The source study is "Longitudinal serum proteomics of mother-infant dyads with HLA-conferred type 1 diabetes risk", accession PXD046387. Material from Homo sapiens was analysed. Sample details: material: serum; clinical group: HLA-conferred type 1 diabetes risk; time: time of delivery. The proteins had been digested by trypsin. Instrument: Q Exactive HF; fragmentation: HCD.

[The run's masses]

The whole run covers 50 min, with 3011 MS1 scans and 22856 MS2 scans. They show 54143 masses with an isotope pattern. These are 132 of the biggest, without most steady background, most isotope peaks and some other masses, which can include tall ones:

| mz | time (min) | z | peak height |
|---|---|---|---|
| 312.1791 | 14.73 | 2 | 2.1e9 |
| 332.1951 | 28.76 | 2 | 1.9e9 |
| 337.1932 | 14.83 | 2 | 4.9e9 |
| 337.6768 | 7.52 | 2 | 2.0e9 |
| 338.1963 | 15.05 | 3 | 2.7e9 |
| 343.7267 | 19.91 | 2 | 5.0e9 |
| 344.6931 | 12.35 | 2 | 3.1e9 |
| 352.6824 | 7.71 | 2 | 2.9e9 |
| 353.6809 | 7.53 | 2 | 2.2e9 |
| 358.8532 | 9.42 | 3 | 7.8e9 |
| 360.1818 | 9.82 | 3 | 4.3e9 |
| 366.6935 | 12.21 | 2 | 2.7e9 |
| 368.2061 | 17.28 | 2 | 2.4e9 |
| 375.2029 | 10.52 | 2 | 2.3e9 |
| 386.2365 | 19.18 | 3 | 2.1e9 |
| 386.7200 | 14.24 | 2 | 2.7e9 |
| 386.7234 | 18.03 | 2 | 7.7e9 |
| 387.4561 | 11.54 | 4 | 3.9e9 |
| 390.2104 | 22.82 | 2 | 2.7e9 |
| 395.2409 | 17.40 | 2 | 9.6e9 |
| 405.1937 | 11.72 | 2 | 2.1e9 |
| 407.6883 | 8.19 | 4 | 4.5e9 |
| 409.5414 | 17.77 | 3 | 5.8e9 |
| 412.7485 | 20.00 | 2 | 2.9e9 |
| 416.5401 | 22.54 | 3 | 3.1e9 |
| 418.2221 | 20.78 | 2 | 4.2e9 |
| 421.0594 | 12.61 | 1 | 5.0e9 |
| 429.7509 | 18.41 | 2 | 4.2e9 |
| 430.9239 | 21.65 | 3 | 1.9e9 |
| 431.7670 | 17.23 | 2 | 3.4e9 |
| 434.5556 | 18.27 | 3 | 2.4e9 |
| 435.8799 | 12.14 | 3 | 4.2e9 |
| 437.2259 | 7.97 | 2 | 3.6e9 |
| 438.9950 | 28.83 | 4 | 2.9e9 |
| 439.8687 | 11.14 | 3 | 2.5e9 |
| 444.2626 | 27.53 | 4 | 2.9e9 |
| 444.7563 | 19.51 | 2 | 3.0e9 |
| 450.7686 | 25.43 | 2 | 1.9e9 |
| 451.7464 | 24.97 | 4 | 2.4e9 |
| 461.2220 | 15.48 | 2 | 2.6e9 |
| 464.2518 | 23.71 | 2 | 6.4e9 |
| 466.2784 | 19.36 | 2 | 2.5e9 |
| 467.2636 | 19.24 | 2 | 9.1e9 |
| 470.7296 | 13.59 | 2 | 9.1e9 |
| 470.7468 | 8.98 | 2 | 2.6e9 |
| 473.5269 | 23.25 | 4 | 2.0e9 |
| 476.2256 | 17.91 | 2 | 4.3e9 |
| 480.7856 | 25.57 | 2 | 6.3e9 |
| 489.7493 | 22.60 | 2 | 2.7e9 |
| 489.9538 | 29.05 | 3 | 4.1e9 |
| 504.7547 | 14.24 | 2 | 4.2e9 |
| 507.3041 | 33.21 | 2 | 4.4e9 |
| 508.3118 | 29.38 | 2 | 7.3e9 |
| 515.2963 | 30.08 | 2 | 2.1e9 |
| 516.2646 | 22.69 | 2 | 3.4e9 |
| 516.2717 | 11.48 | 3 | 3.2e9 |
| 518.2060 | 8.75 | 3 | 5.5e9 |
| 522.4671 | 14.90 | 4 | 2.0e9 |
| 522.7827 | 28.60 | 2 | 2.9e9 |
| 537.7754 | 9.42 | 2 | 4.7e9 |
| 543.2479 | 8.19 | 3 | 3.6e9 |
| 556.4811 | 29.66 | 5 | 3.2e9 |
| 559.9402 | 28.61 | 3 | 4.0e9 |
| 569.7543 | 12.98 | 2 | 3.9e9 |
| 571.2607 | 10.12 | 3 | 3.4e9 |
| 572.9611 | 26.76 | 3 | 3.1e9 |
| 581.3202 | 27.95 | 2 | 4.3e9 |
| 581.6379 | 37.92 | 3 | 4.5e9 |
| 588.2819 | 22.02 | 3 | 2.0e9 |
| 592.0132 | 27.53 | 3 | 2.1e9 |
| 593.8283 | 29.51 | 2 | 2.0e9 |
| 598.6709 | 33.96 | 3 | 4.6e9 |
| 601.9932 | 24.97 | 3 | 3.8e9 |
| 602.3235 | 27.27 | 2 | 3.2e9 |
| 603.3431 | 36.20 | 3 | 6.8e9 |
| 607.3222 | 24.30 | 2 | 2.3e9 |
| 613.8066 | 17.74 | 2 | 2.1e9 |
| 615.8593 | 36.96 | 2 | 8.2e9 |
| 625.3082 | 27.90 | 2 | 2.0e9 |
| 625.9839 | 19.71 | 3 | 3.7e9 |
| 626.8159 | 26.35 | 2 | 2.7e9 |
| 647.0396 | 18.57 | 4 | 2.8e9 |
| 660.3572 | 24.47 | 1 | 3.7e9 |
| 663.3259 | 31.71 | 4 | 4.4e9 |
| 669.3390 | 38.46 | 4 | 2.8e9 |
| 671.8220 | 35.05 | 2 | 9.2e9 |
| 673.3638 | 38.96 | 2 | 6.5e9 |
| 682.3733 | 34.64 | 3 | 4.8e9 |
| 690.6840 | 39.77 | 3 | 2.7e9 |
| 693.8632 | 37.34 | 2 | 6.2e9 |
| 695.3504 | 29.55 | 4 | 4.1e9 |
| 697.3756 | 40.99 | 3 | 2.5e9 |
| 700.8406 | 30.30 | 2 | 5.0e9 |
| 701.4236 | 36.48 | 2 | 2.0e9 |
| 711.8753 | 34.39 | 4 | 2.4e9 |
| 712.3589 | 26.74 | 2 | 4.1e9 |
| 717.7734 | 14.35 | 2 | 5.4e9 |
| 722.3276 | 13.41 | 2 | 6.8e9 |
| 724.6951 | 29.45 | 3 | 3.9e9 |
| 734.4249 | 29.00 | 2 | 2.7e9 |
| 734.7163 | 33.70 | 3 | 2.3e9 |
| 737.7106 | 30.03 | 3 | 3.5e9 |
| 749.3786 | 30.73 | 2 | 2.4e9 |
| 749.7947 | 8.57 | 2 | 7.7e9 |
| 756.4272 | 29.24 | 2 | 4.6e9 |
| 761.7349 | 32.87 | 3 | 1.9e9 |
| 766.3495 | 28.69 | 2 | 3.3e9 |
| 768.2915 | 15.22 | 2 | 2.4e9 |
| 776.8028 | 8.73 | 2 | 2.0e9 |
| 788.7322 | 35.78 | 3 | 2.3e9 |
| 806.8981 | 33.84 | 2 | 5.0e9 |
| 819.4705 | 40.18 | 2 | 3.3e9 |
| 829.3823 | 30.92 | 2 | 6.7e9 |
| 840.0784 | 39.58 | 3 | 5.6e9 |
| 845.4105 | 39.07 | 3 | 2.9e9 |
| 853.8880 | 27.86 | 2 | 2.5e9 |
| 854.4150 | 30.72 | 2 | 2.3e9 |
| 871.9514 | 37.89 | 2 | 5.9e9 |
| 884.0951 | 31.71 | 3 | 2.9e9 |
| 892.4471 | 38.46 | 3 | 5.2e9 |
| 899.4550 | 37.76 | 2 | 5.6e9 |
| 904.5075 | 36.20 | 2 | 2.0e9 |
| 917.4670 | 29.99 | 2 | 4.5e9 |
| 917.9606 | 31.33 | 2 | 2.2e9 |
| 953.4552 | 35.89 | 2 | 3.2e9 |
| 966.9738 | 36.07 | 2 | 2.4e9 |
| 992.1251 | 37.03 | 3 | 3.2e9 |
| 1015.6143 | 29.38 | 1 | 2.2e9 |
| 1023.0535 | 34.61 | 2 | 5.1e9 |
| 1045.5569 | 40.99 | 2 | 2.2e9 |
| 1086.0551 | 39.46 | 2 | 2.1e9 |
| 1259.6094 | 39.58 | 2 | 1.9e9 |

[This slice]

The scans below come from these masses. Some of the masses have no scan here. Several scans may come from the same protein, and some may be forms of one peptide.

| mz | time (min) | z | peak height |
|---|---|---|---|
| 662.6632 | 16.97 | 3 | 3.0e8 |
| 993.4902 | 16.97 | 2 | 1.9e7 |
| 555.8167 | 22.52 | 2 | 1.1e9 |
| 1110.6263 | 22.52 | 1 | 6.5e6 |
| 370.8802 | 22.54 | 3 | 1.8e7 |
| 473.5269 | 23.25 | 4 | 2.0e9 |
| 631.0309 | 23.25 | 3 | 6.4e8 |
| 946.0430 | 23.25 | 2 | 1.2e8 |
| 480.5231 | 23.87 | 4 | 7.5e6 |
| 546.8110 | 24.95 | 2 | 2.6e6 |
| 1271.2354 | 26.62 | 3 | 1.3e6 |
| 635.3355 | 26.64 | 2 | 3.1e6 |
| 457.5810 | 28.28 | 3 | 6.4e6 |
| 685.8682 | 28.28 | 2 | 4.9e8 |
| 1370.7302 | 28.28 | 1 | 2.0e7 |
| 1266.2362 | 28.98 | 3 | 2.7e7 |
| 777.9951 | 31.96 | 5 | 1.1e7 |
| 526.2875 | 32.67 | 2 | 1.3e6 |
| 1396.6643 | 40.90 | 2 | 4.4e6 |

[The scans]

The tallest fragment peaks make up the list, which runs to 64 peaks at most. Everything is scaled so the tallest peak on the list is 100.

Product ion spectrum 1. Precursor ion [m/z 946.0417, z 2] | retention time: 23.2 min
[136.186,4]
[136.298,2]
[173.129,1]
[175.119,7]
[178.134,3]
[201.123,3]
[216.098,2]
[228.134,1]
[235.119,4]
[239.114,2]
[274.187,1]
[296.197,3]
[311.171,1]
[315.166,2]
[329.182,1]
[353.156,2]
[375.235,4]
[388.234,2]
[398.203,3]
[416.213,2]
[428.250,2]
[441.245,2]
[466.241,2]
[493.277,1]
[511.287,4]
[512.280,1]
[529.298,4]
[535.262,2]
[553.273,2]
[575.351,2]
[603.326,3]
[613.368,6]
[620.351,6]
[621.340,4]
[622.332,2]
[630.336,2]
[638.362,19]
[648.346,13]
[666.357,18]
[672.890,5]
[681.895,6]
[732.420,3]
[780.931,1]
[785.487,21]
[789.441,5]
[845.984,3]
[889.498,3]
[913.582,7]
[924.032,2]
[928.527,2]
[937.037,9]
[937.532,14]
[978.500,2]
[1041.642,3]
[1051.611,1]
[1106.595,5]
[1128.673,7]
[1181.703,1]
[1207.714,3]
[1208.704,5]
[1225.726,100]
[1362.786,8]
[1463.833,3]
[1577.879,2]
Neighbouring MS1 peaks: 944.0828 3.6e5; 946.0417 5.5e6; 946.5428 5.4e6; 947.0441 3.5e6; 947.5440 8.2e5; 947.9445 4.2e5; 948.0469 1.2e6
Sequence: LSINTHPSQKPLSITVR
Chance of being right: 0.99
Alternative assignments: nothing close
Fragment assignments:
a2 173.13
y1 175.12
b2 201.12
int. NT 216.10
int. IN 228.13
int. HP 235.12
int. TH 239.11
y2 274.19
b3-H2O 296.20
int. INT-H2O 311.17
int. SIN 315.17
int. INT 329.18
int. NTH 353.16
y3 375.24
int. SINT 416.21
b4 428.25
int. PSQK 441.25
int. INTH 466.24
b5-H2O 511.29
b5 529.30
y5 575.35
y11 2+ 613.37
a6 638.36
b6-H2O 648.35
b6 666.36
y12-H2O 2+ 672.89
y12 2+ 681.90
y13 2+ 732.42
y14-NH3 2+ 780.93
y7 785.49
y14 2+ 789.44
y15 2+ 845.98
y16 2+ 889.50
y8 913.58
p-H2O 2+ 937.04
p-NH3 2+ 937.53
b9 978.50
y9 1041.64
b10 1106.60
y10 1128.67
y11-H2O 1207.71
y11-NH3 1208.70
y11 1225.73
y12 1362.79
y13 1463.83
y14 1577.88

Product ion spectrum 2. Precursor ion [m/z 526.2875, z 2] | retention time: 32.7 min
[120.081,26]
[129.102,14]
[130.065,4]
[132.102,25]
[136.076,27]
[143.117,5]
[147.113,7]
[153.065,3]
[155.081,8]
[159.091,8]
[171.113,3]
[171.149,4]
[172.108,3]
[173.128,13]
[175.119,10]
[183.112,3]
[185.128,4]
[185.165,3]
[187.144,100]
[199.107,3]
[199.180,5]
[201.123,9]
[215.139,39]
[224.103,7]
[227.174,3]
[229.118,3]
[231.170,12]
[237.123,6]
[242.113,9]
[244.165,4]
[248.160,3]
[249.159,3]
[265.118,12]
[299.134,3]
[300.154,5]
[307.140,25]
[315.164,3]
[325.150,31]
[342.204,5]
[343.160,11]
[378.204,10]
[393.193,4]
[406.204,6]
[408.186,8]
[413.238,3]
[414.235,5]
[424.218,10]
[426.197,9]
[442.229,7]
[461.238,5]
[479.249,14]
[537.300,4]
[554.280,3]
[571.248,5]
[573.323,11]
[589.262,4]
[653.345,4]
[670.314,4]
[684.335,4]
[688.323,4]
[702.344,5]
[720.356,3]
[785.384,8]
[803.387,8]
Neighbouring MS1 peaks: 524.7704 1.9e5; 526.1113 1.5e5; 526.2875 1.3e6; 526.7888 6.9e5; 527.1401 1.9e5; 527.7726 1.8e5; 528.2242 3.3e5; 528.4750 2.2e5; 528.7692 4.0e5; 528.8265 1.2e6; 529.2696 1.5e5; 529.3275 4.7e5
Sequence: TIYTPGSTVL
Chance of being right: 0.99
Alternative assignments: nothing close
Fragment assignments:
y1 132.10
imm(Y) 136.08
int. PG 155.08
int. TP-CO 171.11
int. TV-CO 173.13
int. TV-H2O 183.11
a2 187.14
int. TP 199.11
int. TV 201.12
b2 215.14
int. PGS-H2O 224.10
y2 231.17
int. YT-CO 237.12
int. PGS 242.11
int. YT 265.12
int. TPGS 343.16
b3 378.20
int. PGSTV 442.23
b4-H2O 461.24
b4 479.25
y6 573.32
b7-H2O 702.34
b7 720.36
b8-H2O 803.39

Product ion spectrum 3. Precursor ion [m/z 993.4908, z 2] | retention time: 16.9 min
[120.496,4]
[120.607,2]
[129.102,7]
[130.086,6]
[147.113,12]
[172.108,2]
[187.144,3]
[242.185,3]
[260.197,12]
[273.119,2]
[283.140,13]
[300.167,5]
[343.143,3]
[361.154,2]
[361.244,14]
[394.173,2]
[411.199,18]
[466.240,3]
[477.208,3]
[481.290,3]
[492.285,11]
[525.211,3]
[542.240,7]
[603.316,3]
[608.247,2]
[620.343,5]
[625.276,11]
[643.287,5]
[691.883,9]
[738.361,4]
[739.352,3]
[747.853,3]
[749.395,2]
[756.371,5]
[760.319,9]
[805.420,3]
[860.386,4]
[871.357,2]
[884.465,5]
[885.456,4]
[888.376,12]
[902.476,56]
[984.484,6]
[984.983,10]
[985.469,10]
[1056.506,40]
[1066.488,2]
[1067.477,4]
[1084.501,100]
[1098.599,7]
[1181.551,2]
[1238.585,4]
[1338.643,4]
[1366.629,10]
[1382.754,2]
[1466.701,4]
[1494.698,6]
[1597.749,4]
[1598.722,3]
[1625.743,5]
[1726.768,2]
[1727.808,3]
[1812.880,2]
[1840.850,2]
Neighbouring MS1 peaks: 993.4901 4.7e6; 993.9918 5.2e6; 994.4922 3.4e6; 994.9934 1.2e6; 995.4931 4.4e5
Sequence: SGQSEDRQPVPGQQMTLK
Chance of being right: 0.99
Alternative assignments: nothing close
Fragment assignments:
y1-H2O 129.10
y1-NH3 130.09
y1 147.11
y2-H2O 242.19
y2 260.20
b3 273.12
int. PGQ 283.14
int. QMT-H2O 343.14
int. QMT 361.15
y3 361.24
int. PGQQ 411.20
int. RQPV 481.29
y4 492.29
int. PGQQM 542.24
y5-NH3 603.32
y5 620.34
int. PGQQMT 643.29
y12 2+ 691.88
b14 2+ 747.85
y13 2+ 749.40
b7 760.32
y7 805.42
a8 860.39
b8-NH3 871.36
y8-H2O 884.47
y8-NH3 885.46
b8 888.38
y8 902.48
p-H2O 2+ 984.48
p-NH3 2+ 984.98
a10 1056.51
b10-H2O 1066.49
b10-NH3 1067.48
b10 1084.50
y10 1098.60
b11 1181.55
b12 1238.59
a13 1338.64
b13 1366.63
y12 1382.75
a14 1466.70
b14 1494.70
b15 1625.74
b16 1726.77

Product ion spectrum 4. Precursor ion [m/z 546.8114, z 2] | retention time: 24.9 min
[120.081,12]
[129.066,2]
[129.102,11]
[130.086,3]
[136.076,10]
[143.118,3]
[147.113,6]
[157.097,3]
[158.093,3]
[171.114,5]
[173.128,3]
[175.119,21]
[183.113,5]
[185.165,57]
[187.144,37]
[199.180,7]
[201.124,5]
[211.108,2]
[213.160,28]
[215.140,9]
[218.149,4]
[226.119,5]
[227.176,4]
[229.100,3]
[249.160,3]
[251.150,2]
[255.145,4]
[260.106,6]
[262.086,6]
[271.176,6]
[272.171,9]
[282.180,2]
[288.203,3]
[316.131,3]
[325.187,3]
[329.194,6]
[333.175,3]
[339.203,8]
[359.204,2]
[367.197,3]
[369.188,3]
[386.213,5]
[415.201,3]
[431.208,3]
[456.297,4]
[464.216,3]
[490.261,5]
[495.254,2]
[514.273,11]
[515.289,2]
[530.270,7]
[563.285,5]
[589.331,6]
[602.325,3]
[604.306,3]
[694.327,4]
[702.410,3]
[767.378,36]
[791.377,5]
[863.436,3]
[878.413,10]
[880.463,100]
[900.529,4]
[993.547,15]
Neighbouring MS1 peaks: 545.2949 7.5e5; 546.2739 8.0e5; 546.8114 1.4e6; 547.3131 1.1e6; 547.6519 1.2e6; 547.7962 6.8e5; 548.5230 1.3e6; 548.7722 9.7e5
Sequence: VLLD[-18.0106]GVQNPR
Chance of being right: 0.85
Alternative assignments: nothing close
Fragment assignments:
int. GV-CO 129.10
int. GV 157.10
y1-NH3 158.09
y1 175.12
int. LD[-18.0106]-CO 183.11
a2 185.17
int. LL-CO 199.18
int. LD[-18.0106] 211.11
b2 213.16
int. LL 227.18
y2-NH3 255.15
y2 272.17
int. LD[-18.0106]GV 367.20
y3-NH3 369.19
y3 386.21
y4 514.27
y7 767.38
y8-NH3 863.44
y8 880.46
y9 993.55

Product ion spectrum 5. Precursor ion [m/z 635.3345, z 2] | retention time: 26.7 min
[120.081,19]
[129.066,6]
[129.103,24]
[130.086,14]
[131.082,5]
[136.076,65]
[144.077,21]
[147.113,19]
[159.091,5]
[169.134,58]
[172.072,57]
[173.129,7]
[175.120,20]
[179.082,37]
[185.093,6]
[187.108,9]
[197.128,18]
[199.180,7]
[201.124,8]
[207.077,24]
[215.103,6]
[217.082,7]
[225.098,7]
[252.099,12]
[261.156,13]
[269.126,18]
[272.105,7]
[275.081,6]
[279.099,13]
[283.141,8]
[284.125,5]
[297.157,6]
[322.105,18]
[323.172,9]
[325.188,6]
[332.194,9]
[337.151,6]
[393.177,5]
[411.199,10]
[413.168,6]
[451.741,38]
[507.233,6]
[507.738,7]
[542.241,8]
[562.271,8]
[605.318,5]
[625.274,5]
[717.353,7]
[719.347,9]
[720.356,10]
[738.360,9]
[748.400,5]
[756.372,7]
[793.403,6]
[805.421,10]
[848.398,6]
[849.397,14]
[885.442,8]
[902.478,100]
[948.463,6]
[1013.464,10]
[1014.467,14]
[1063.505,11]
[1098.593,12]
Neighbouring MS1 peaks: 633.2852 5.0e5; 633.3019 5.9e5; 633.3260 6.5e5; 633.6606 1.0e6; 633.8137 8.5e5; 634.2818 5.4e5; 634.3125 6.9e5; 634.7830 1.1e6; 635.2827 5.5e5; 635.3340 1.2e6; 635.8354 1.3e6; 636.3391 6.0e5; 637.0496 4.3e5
Relative to scan 3, this peptide measures about 716.31 Da lighter. Recurring here: that scan's y1, y7, y8 and y10.
Sequence: [+43.0058]-QPVPGQQMTLK
Chance of being right: 0.90
Alternative assignments: nothing close
Fragment assignments:
y1-H2O 129.10
y1-NH3 130.09
a1 144.08
y1 147.11
b1 172.07
b2-NH3 252.10
b2 269.13
int. PGQ 283.14
int. PGQQ 411.20
y8 2+ 451.74
int. PGQQM 542.24
y6 748.40
y7 805.42
y8-NH3 885.44
y8 902.48
y10 1098.59

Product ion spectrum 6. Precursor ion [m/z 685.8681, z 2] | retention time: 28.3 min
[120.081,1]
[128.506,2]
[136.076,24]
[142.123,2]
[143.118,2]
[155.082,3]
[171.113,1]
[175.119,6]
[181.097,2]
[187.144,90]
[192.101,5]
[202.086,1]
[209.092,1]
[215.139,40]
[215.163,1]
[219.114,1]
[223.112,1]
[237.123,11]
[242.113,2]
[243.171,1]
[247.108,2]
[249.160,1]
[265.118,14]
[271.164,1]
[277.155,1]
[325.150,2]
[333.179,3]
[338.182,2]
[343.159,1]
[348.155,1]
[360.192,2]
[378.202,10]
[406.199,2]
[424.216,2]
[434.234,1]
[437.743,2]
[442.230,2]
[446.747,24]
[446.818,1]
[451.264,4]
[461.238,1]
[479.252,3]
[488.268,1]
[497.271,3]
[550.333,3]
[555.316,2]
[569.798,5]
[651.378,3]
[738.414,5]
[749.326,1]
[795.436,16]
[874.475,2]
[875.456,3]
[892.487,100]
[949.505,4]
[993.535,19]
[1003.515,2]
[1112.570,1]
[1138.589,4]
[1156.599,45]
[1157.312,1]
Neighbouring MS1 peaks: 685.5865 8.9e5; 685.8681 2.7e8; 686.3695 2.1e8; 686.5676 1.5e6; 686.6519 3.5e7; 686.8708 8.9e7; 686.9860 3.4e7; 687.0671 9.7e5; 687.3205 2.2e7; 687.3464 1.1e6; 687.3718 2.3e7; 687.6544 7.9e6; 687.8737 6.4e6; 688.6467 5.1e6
Against scan 2, this peptide measures about 319.16 Da heavier. Shared peaks include that scan's b2, b3 and b4. Shifted by that mass: scan 2's y1 to 451.26 (y3 here), y2 to 550.33 (y4 here), y6 to 892.49 (y8 here).
Sequence: TIYTPGSTVLYR
Chance of being right: 0.99
Alternative assignments: nothing close
Fragment assignments:
imm(Y) 136.08
int. PG 155.08
y1 175.12
a2 187.14
b2 215.14
int. YT-CO 237.12
int. PGS 242.11
int. YT-H2O 247.11
int. IY-CO 249.16
int. YT 265.12
int. IY 277.16
y2 338.18
int. TPGS 343.16
b3-H2O 360.19
b3 378.20
y8-H2O 2+ 437.74
int. PGSTV 442.23
y8 2+ 446.75
y3 451.26
b4-H2O 461.24
b4 479.25
y9-H2O 2+ 488.27
y9 2+ 497.27
y4 550.33
int. PGSTVL 555.32
y10-H2O 2+ 569.80
y5 651.38
y6 738.41
y7 795.44
y8-H2O 874.48
y8-NH3 875.46
y8 892.49
y9 993.54
y10-H2O 1138.59
y10 1156.60

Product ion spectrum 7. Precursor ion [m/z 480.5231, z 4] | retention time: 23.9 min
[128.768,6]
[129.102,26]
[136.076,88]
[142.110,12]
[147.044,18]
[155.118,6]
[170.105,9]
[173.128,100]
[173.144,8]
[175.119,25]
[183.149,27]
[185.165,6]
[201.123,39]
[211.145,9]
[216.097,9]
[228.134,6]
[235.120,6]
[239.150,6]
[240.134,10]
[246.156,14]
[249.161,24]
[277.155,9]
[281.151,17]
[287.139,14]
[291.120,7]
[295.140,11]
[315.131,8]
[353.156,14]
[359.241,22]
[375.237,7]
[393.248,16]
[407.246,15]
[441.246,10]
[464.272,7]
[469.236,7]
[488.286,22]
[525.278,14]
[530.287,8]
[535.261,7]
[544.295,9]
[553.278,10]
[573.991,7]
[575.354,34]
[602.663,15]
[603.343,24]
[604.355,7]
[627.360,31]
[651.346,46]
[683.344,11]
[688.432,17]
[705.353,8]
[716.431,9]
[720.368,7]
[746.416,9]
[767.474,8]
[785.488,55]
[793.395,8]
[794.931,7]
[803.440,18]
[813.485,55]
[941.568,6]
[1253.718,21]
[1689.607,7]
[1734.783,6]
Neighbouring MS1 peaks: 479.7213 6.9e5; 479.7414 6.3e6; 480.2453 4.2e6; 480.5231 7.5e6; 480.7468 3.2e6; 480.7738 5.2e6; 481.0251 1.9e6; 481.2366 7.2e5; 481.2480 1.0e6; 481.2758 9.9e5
Sequence: LSINTHPS[+27.9949]QKPLSITVR
Chance of being right: 0.50
Alternative assignments: LSINTHPSQKPLS[+27.9949]ITVR - 0.30; LSINTHPSQK[+27.9949]PLSITVR - 0.10
Positional isomers that this scan does not fully resolve.
Fragment assignments (top candidate):
a2 173.13
y1 175.12
b2 201.12
int. NTH 353.16
y3 375.24
y7 2+ 393.25
y12 3+ 464.27
y5 575.35
y16 3+ 602.66
y11 2+ 627.36
y6 688.43
y13 2+ 746.42
y7-H2O 767.47
y7 785.49
y14-NH3 2+ 794.93
y14 2+ 803.44
y11 1253.72

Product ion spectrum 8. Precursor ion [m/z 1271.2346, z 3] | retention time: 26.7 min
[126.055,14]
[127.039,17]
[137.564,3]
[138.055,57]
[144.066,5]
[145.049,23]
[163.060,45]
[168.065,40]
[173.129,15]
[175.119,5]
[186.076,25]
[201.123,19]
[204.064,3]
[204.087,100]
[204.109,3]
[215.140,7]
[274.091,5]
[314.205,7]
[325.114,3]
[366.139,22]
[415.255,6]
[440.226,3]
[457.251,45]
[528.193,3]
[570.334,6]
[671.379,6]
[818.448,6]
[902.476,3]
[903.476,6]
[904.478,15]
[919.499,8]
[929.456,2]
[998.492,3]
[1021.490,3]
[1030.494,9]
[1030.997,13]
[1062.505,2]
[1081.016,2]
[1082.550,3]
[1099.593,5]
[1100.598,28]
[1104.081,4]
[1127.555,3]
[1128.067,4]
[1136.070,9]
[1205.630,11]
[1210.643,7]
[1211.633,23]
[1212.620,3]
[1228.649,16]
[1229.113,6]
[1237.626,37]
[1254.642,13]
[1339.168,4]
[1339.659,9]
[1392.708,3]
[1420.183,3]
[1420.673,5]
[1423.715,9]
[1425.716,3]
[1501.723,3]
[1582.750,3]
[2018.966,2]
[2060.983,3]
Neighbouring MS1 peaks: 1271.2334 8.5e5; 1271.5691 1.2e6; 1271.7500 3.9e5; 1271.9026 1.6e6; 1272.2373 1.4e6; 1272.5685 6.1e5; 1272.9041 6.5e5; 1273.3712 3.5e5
Sequence: TVLTPATNHM[+15.9949]GN[+1540.5285]VTFTIPANR
Chance of being right: 0.90
Alternative assignments: nothing close
Fragment assignments:
oxonium HexNAc fragment 138.06
oxonium HexNAc fragment 144.07
oxonium HexNAc-2H2O 168.07
a2 173.13
y1 175.12
oxonium HexNAc-H2O 186.08
b2 201.12
oxonium HexNAc 204.09
int. LT 215.14
b3 314.21
oxonium HexHexNAc 366.14
b4 415.26
y4-NH3 440.23
y4 457.25
oxonium Hex2HexNAc 528.19
y5 570.33
y6 671.38
y7 818.45
y8-NH3 902.48
y8 919.50
Y0 2+ 1136.07
Y1 2+ 1237.63
Y2 2+ 1339.17
Y2 2+ iso1 1339.66
Y3 2+ 1420.18
Y3 2+ iso1 1420.67
b15-H2O 1582.75

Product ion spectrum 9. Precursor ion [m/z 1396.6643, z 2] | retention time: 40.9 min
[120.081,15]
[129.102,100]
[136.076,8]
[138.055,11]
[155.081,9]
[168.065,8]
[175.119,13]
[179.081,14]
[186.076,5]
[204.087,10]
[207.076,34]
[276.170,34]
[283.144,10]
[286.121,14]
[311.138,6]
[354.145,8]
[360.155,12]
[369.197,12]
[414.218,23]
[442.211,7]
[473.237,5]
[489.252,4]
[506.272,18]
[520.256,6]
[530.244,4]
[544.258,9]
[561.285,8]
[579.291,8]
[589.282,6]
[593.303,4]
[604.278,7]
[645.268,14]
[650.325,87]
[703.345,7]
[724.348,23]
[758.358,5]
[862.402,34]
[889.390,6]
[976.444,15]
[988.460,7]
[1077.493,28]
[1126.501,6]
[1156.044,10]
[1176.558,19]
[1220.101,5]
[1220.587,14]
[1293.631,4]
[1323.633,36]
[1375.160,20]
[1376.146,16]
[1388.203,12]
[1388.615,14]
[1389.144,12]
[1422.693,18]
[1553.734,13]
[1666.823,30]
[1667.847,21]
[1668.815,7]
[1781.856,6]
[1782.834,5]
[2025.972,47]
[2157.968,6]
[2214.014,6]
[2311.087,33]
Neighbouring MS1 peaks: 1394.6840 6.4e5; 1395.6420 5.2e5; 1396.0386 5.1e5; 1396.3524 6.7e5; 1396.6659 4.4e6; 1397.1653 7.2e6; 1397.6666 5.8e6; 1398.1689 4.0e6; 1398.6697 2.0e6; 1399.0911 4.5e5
Sequence: [+43.0058]-YFKPGMPFDLMVFVTNPDGSPAYR
Chance of being right: 0.90
Alternative assignments: nothing close
Fragment assignments:
imm(F) 120.08
imm(Y) 136.08
int. PG 155.08
y1 175.12
a1 179.08
b1 207.08
int. FK 276.17
int. PGM 286.12
b2 354.15
int. PFD 360.16
int. KPGM 414.22
int. PFDL 473.24
y4 506.27
int. PGMPF 530.24
b4-H2O 561.29
b4 579.29
y5 593.30
int. PFDLM 604.28
int. PGMPFD 645.27
y6 650.33
y13-NH3 2+ 703.35
y8 862.40
y9 976.44
y10 1077.49
b9 1126.50
y21 2+ 1156.04
y11 1176.56
y22 2+ 1220.10
y23 2+ 1293.63
y12 1323.63
y13 1422.69
y14 1553.73
y15 1666.82
y16 1781.86
y18 2025.97
y20 2214.01
y21 2311.09

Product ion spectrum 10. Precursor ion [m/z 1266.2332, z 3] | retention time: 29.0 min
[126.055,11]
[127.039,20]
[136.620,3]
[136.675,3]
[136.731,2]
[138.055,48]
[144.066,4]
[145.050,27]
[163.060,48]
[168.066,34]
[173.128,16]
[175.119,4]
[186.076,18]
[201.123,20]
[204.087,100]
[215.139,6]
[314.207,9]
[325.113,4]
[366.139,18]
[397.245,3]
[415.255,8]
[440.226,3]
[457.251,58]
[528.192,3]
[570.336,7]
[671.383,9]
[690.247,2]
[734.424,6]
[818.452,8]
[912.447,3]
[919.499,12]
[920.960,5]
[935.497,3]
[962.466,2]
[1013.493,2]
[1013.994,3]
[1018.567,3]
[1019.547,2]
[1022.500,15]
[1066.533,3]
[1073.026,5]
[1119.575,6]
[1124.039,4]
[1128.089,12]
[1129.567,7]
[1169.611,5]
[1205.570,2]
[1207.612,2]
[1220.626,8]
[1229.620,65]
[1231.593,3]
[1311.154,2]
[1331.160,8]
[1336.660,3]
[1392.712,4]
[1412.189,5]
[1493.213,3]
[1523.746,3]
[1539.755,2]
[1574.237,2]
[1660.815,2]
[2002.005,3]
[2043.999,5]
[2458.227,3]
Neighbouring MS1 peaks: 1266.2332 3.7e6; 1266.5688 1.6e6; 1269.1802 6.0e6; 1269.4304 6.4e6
Sequence: TVLTPATNHMGN[+1540.5285]VTFTIPANR via the M+1 peak
Chance of being right: 0.90
Alternative assignments: nothing close
Fragment assignments:
oxonium HexNAc fragment 138.06
oxonium HexNAc fragment 144.07
oxonium HexNAc-2H2O 168.07
a2 173.13
y1 175.12
oxonium HexNAc-H2O 186.08
b2 201.12
oxonium HexNAc 204.09
int. LT 215.14
b3 314.21
oxonium HexHexNAc 366.14
b4-H2O 397.25
b4 415.26
y4-NH3 440.23
y4 457.25
oxonium Hex2HexNAc 528.19
y5 570.34
y6 671.38
y7 818.45
y17-NH3 2+ 912.45
y8 919.50
y17 2+ 920.96
b9 935.50
y9 1018.57
b10 1066.53
Y0 2+ 1128.09
Y1 2+ 1229.62
Y2 2+ 1331.16
b13 1336.66
Y3 2+ 1412.19
Y4 2+ 1493.21
Y5 2+ 1574.24
Y1 2458.23

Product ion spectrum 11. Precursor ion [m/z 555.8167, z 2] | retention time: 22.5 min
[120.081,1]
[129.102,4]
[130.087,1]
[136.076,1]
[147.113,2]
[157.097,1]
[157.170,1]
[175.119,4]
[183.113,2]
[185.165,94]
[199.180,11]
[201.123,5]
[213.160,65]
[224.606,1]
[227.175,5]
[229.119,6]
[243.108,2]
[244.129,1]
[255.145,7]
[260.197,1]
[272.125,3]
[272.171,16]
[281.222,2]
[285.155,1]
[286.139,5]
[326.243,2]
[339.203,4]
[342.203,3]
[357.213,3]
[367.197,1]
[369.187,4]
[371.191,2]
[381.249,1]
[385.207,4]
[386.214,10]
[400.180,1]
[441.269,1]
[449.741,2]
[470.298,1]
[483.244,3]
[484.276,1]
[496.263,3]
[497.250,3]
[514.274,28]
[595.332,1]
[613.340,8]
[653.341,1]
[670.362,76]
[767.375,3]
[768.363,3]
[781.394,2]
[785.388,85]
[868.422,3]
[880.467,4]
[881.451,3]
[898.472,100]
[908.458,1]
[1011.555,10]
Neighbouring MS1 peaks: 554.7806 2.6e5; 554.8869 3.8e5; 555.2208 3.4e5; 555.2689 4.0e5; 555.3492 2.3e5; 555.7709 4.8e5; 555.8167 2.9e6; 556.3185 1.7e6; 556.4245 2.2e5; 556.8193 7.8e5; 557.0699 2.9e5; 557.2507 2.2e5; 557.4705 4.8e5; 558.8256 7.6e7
Relative to scan 4, this peptide measures about 18.01 Da heavier. Shared peaks include that scan's b2, y1, y2, y3 and y4. Shifted by that mass: that scan's y7 to 785.39, y8 to 898.47, y9 to 1011.56.
Sequence: VLLDGVQNPR
Chance of being right: 0.99
Alternative assignments: nothing close
Fragment assignments:
int. GV-CO 129.10
int. GV 157.10
y1 175.12
a2 185.17
int. LL-CO 199.18
int. LD-CO 201.12
b2 213.16
int. LL 227.18
int. LD 229.12
int. QN 243.11
y2-NH3 255.15
int. DGV 272.13
y2 272.17
int. GVQ 285.16
int. LDG 286.14
b3 326.24
int. LLD 342.20
y3-NH3 369.19
int. LDGV 385.21
y3 386.21
int. DGVQ 400.18
b4 441.27
y8 2+ 449.74
y4-H2O 496.26
y4-NH3 497.25
y4 514.27
y5 613.34
y6-NH3 653.34
y6 670.36
y7-H2O 767.38
y7-NH3 768.36
y7 785.39
y8-H2O 880.47
y8-NH3 881.45
y8 898.47
y9 1011.56

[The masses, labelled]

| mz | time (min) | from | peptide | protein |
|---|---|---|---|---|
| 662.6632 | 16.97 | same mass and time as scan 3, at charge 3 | SGQSEDRQPVPGQQMTLK | C3 |
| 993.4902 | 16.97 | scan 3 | SGQSEDRQPVPGQQMTLK | C3 |
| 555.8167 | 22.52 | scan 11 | VLLDGVQNPR | C3 |
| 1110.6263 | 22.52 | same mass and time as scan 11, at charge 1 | VLLDGVQNPR | C3 |
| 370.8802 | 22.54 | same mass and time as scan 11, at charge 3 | VLLDGVQNPR | C3 |
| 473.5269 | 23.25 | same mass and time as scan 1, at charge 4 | LSINTHPSQKPLSITVR | C3 |
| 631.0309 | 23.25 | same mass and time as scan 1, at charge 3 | LSINTHPSQKPLSITVR | C3 |
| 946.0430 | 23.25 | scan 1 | LSINTHPSQKPLSITVR | C3 |
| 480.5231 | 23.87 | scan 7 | LSINTHPS[+27.9949]QKPLSITVR (site uncertain) | C3 |
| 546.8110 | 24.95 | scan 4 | VLLD[-18.0106]GVQNPR | C3 |
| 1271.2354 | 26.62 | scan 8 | TVLTPATNHM[+15.9949]GN[+1540.5285]VTFTIPANR | C3 |
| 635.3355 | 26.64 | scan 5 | [+43.0058]-QPVPGQQMTLK | C3 |
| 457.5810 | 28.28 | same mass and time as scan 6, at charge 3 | TIYTPGSTVLYR | C3 |
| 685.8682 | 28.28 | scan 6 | TIYTPGSTVLYR | C3 |
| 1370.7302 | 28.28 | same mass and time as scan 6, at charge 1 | TIYTPGSTVLYR | C3 |
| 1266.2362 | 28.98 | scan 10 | TVLTPATNHMGN[+1540.5285]VTFTIPANR via the M+1 peak | C3 |
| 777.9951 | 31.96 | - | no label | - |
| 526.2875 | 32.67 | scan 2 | TIYTPGSTVL | C3 |
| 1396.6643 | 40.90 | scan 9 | [+43.0058]-YFKPGMPFDLMVFVTNPDGSPAYR | C3 |

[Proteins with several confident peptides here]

- Scans 1, 2, 3, 4, 5, 6, 7, 8, 9, 10 and 11: 8 peptides of Complement C3 (C3, P01024). These scans cover residues 74-94, 137-148, 306-315, 363-386, 409-425 and 567-584 of its 1663 residues.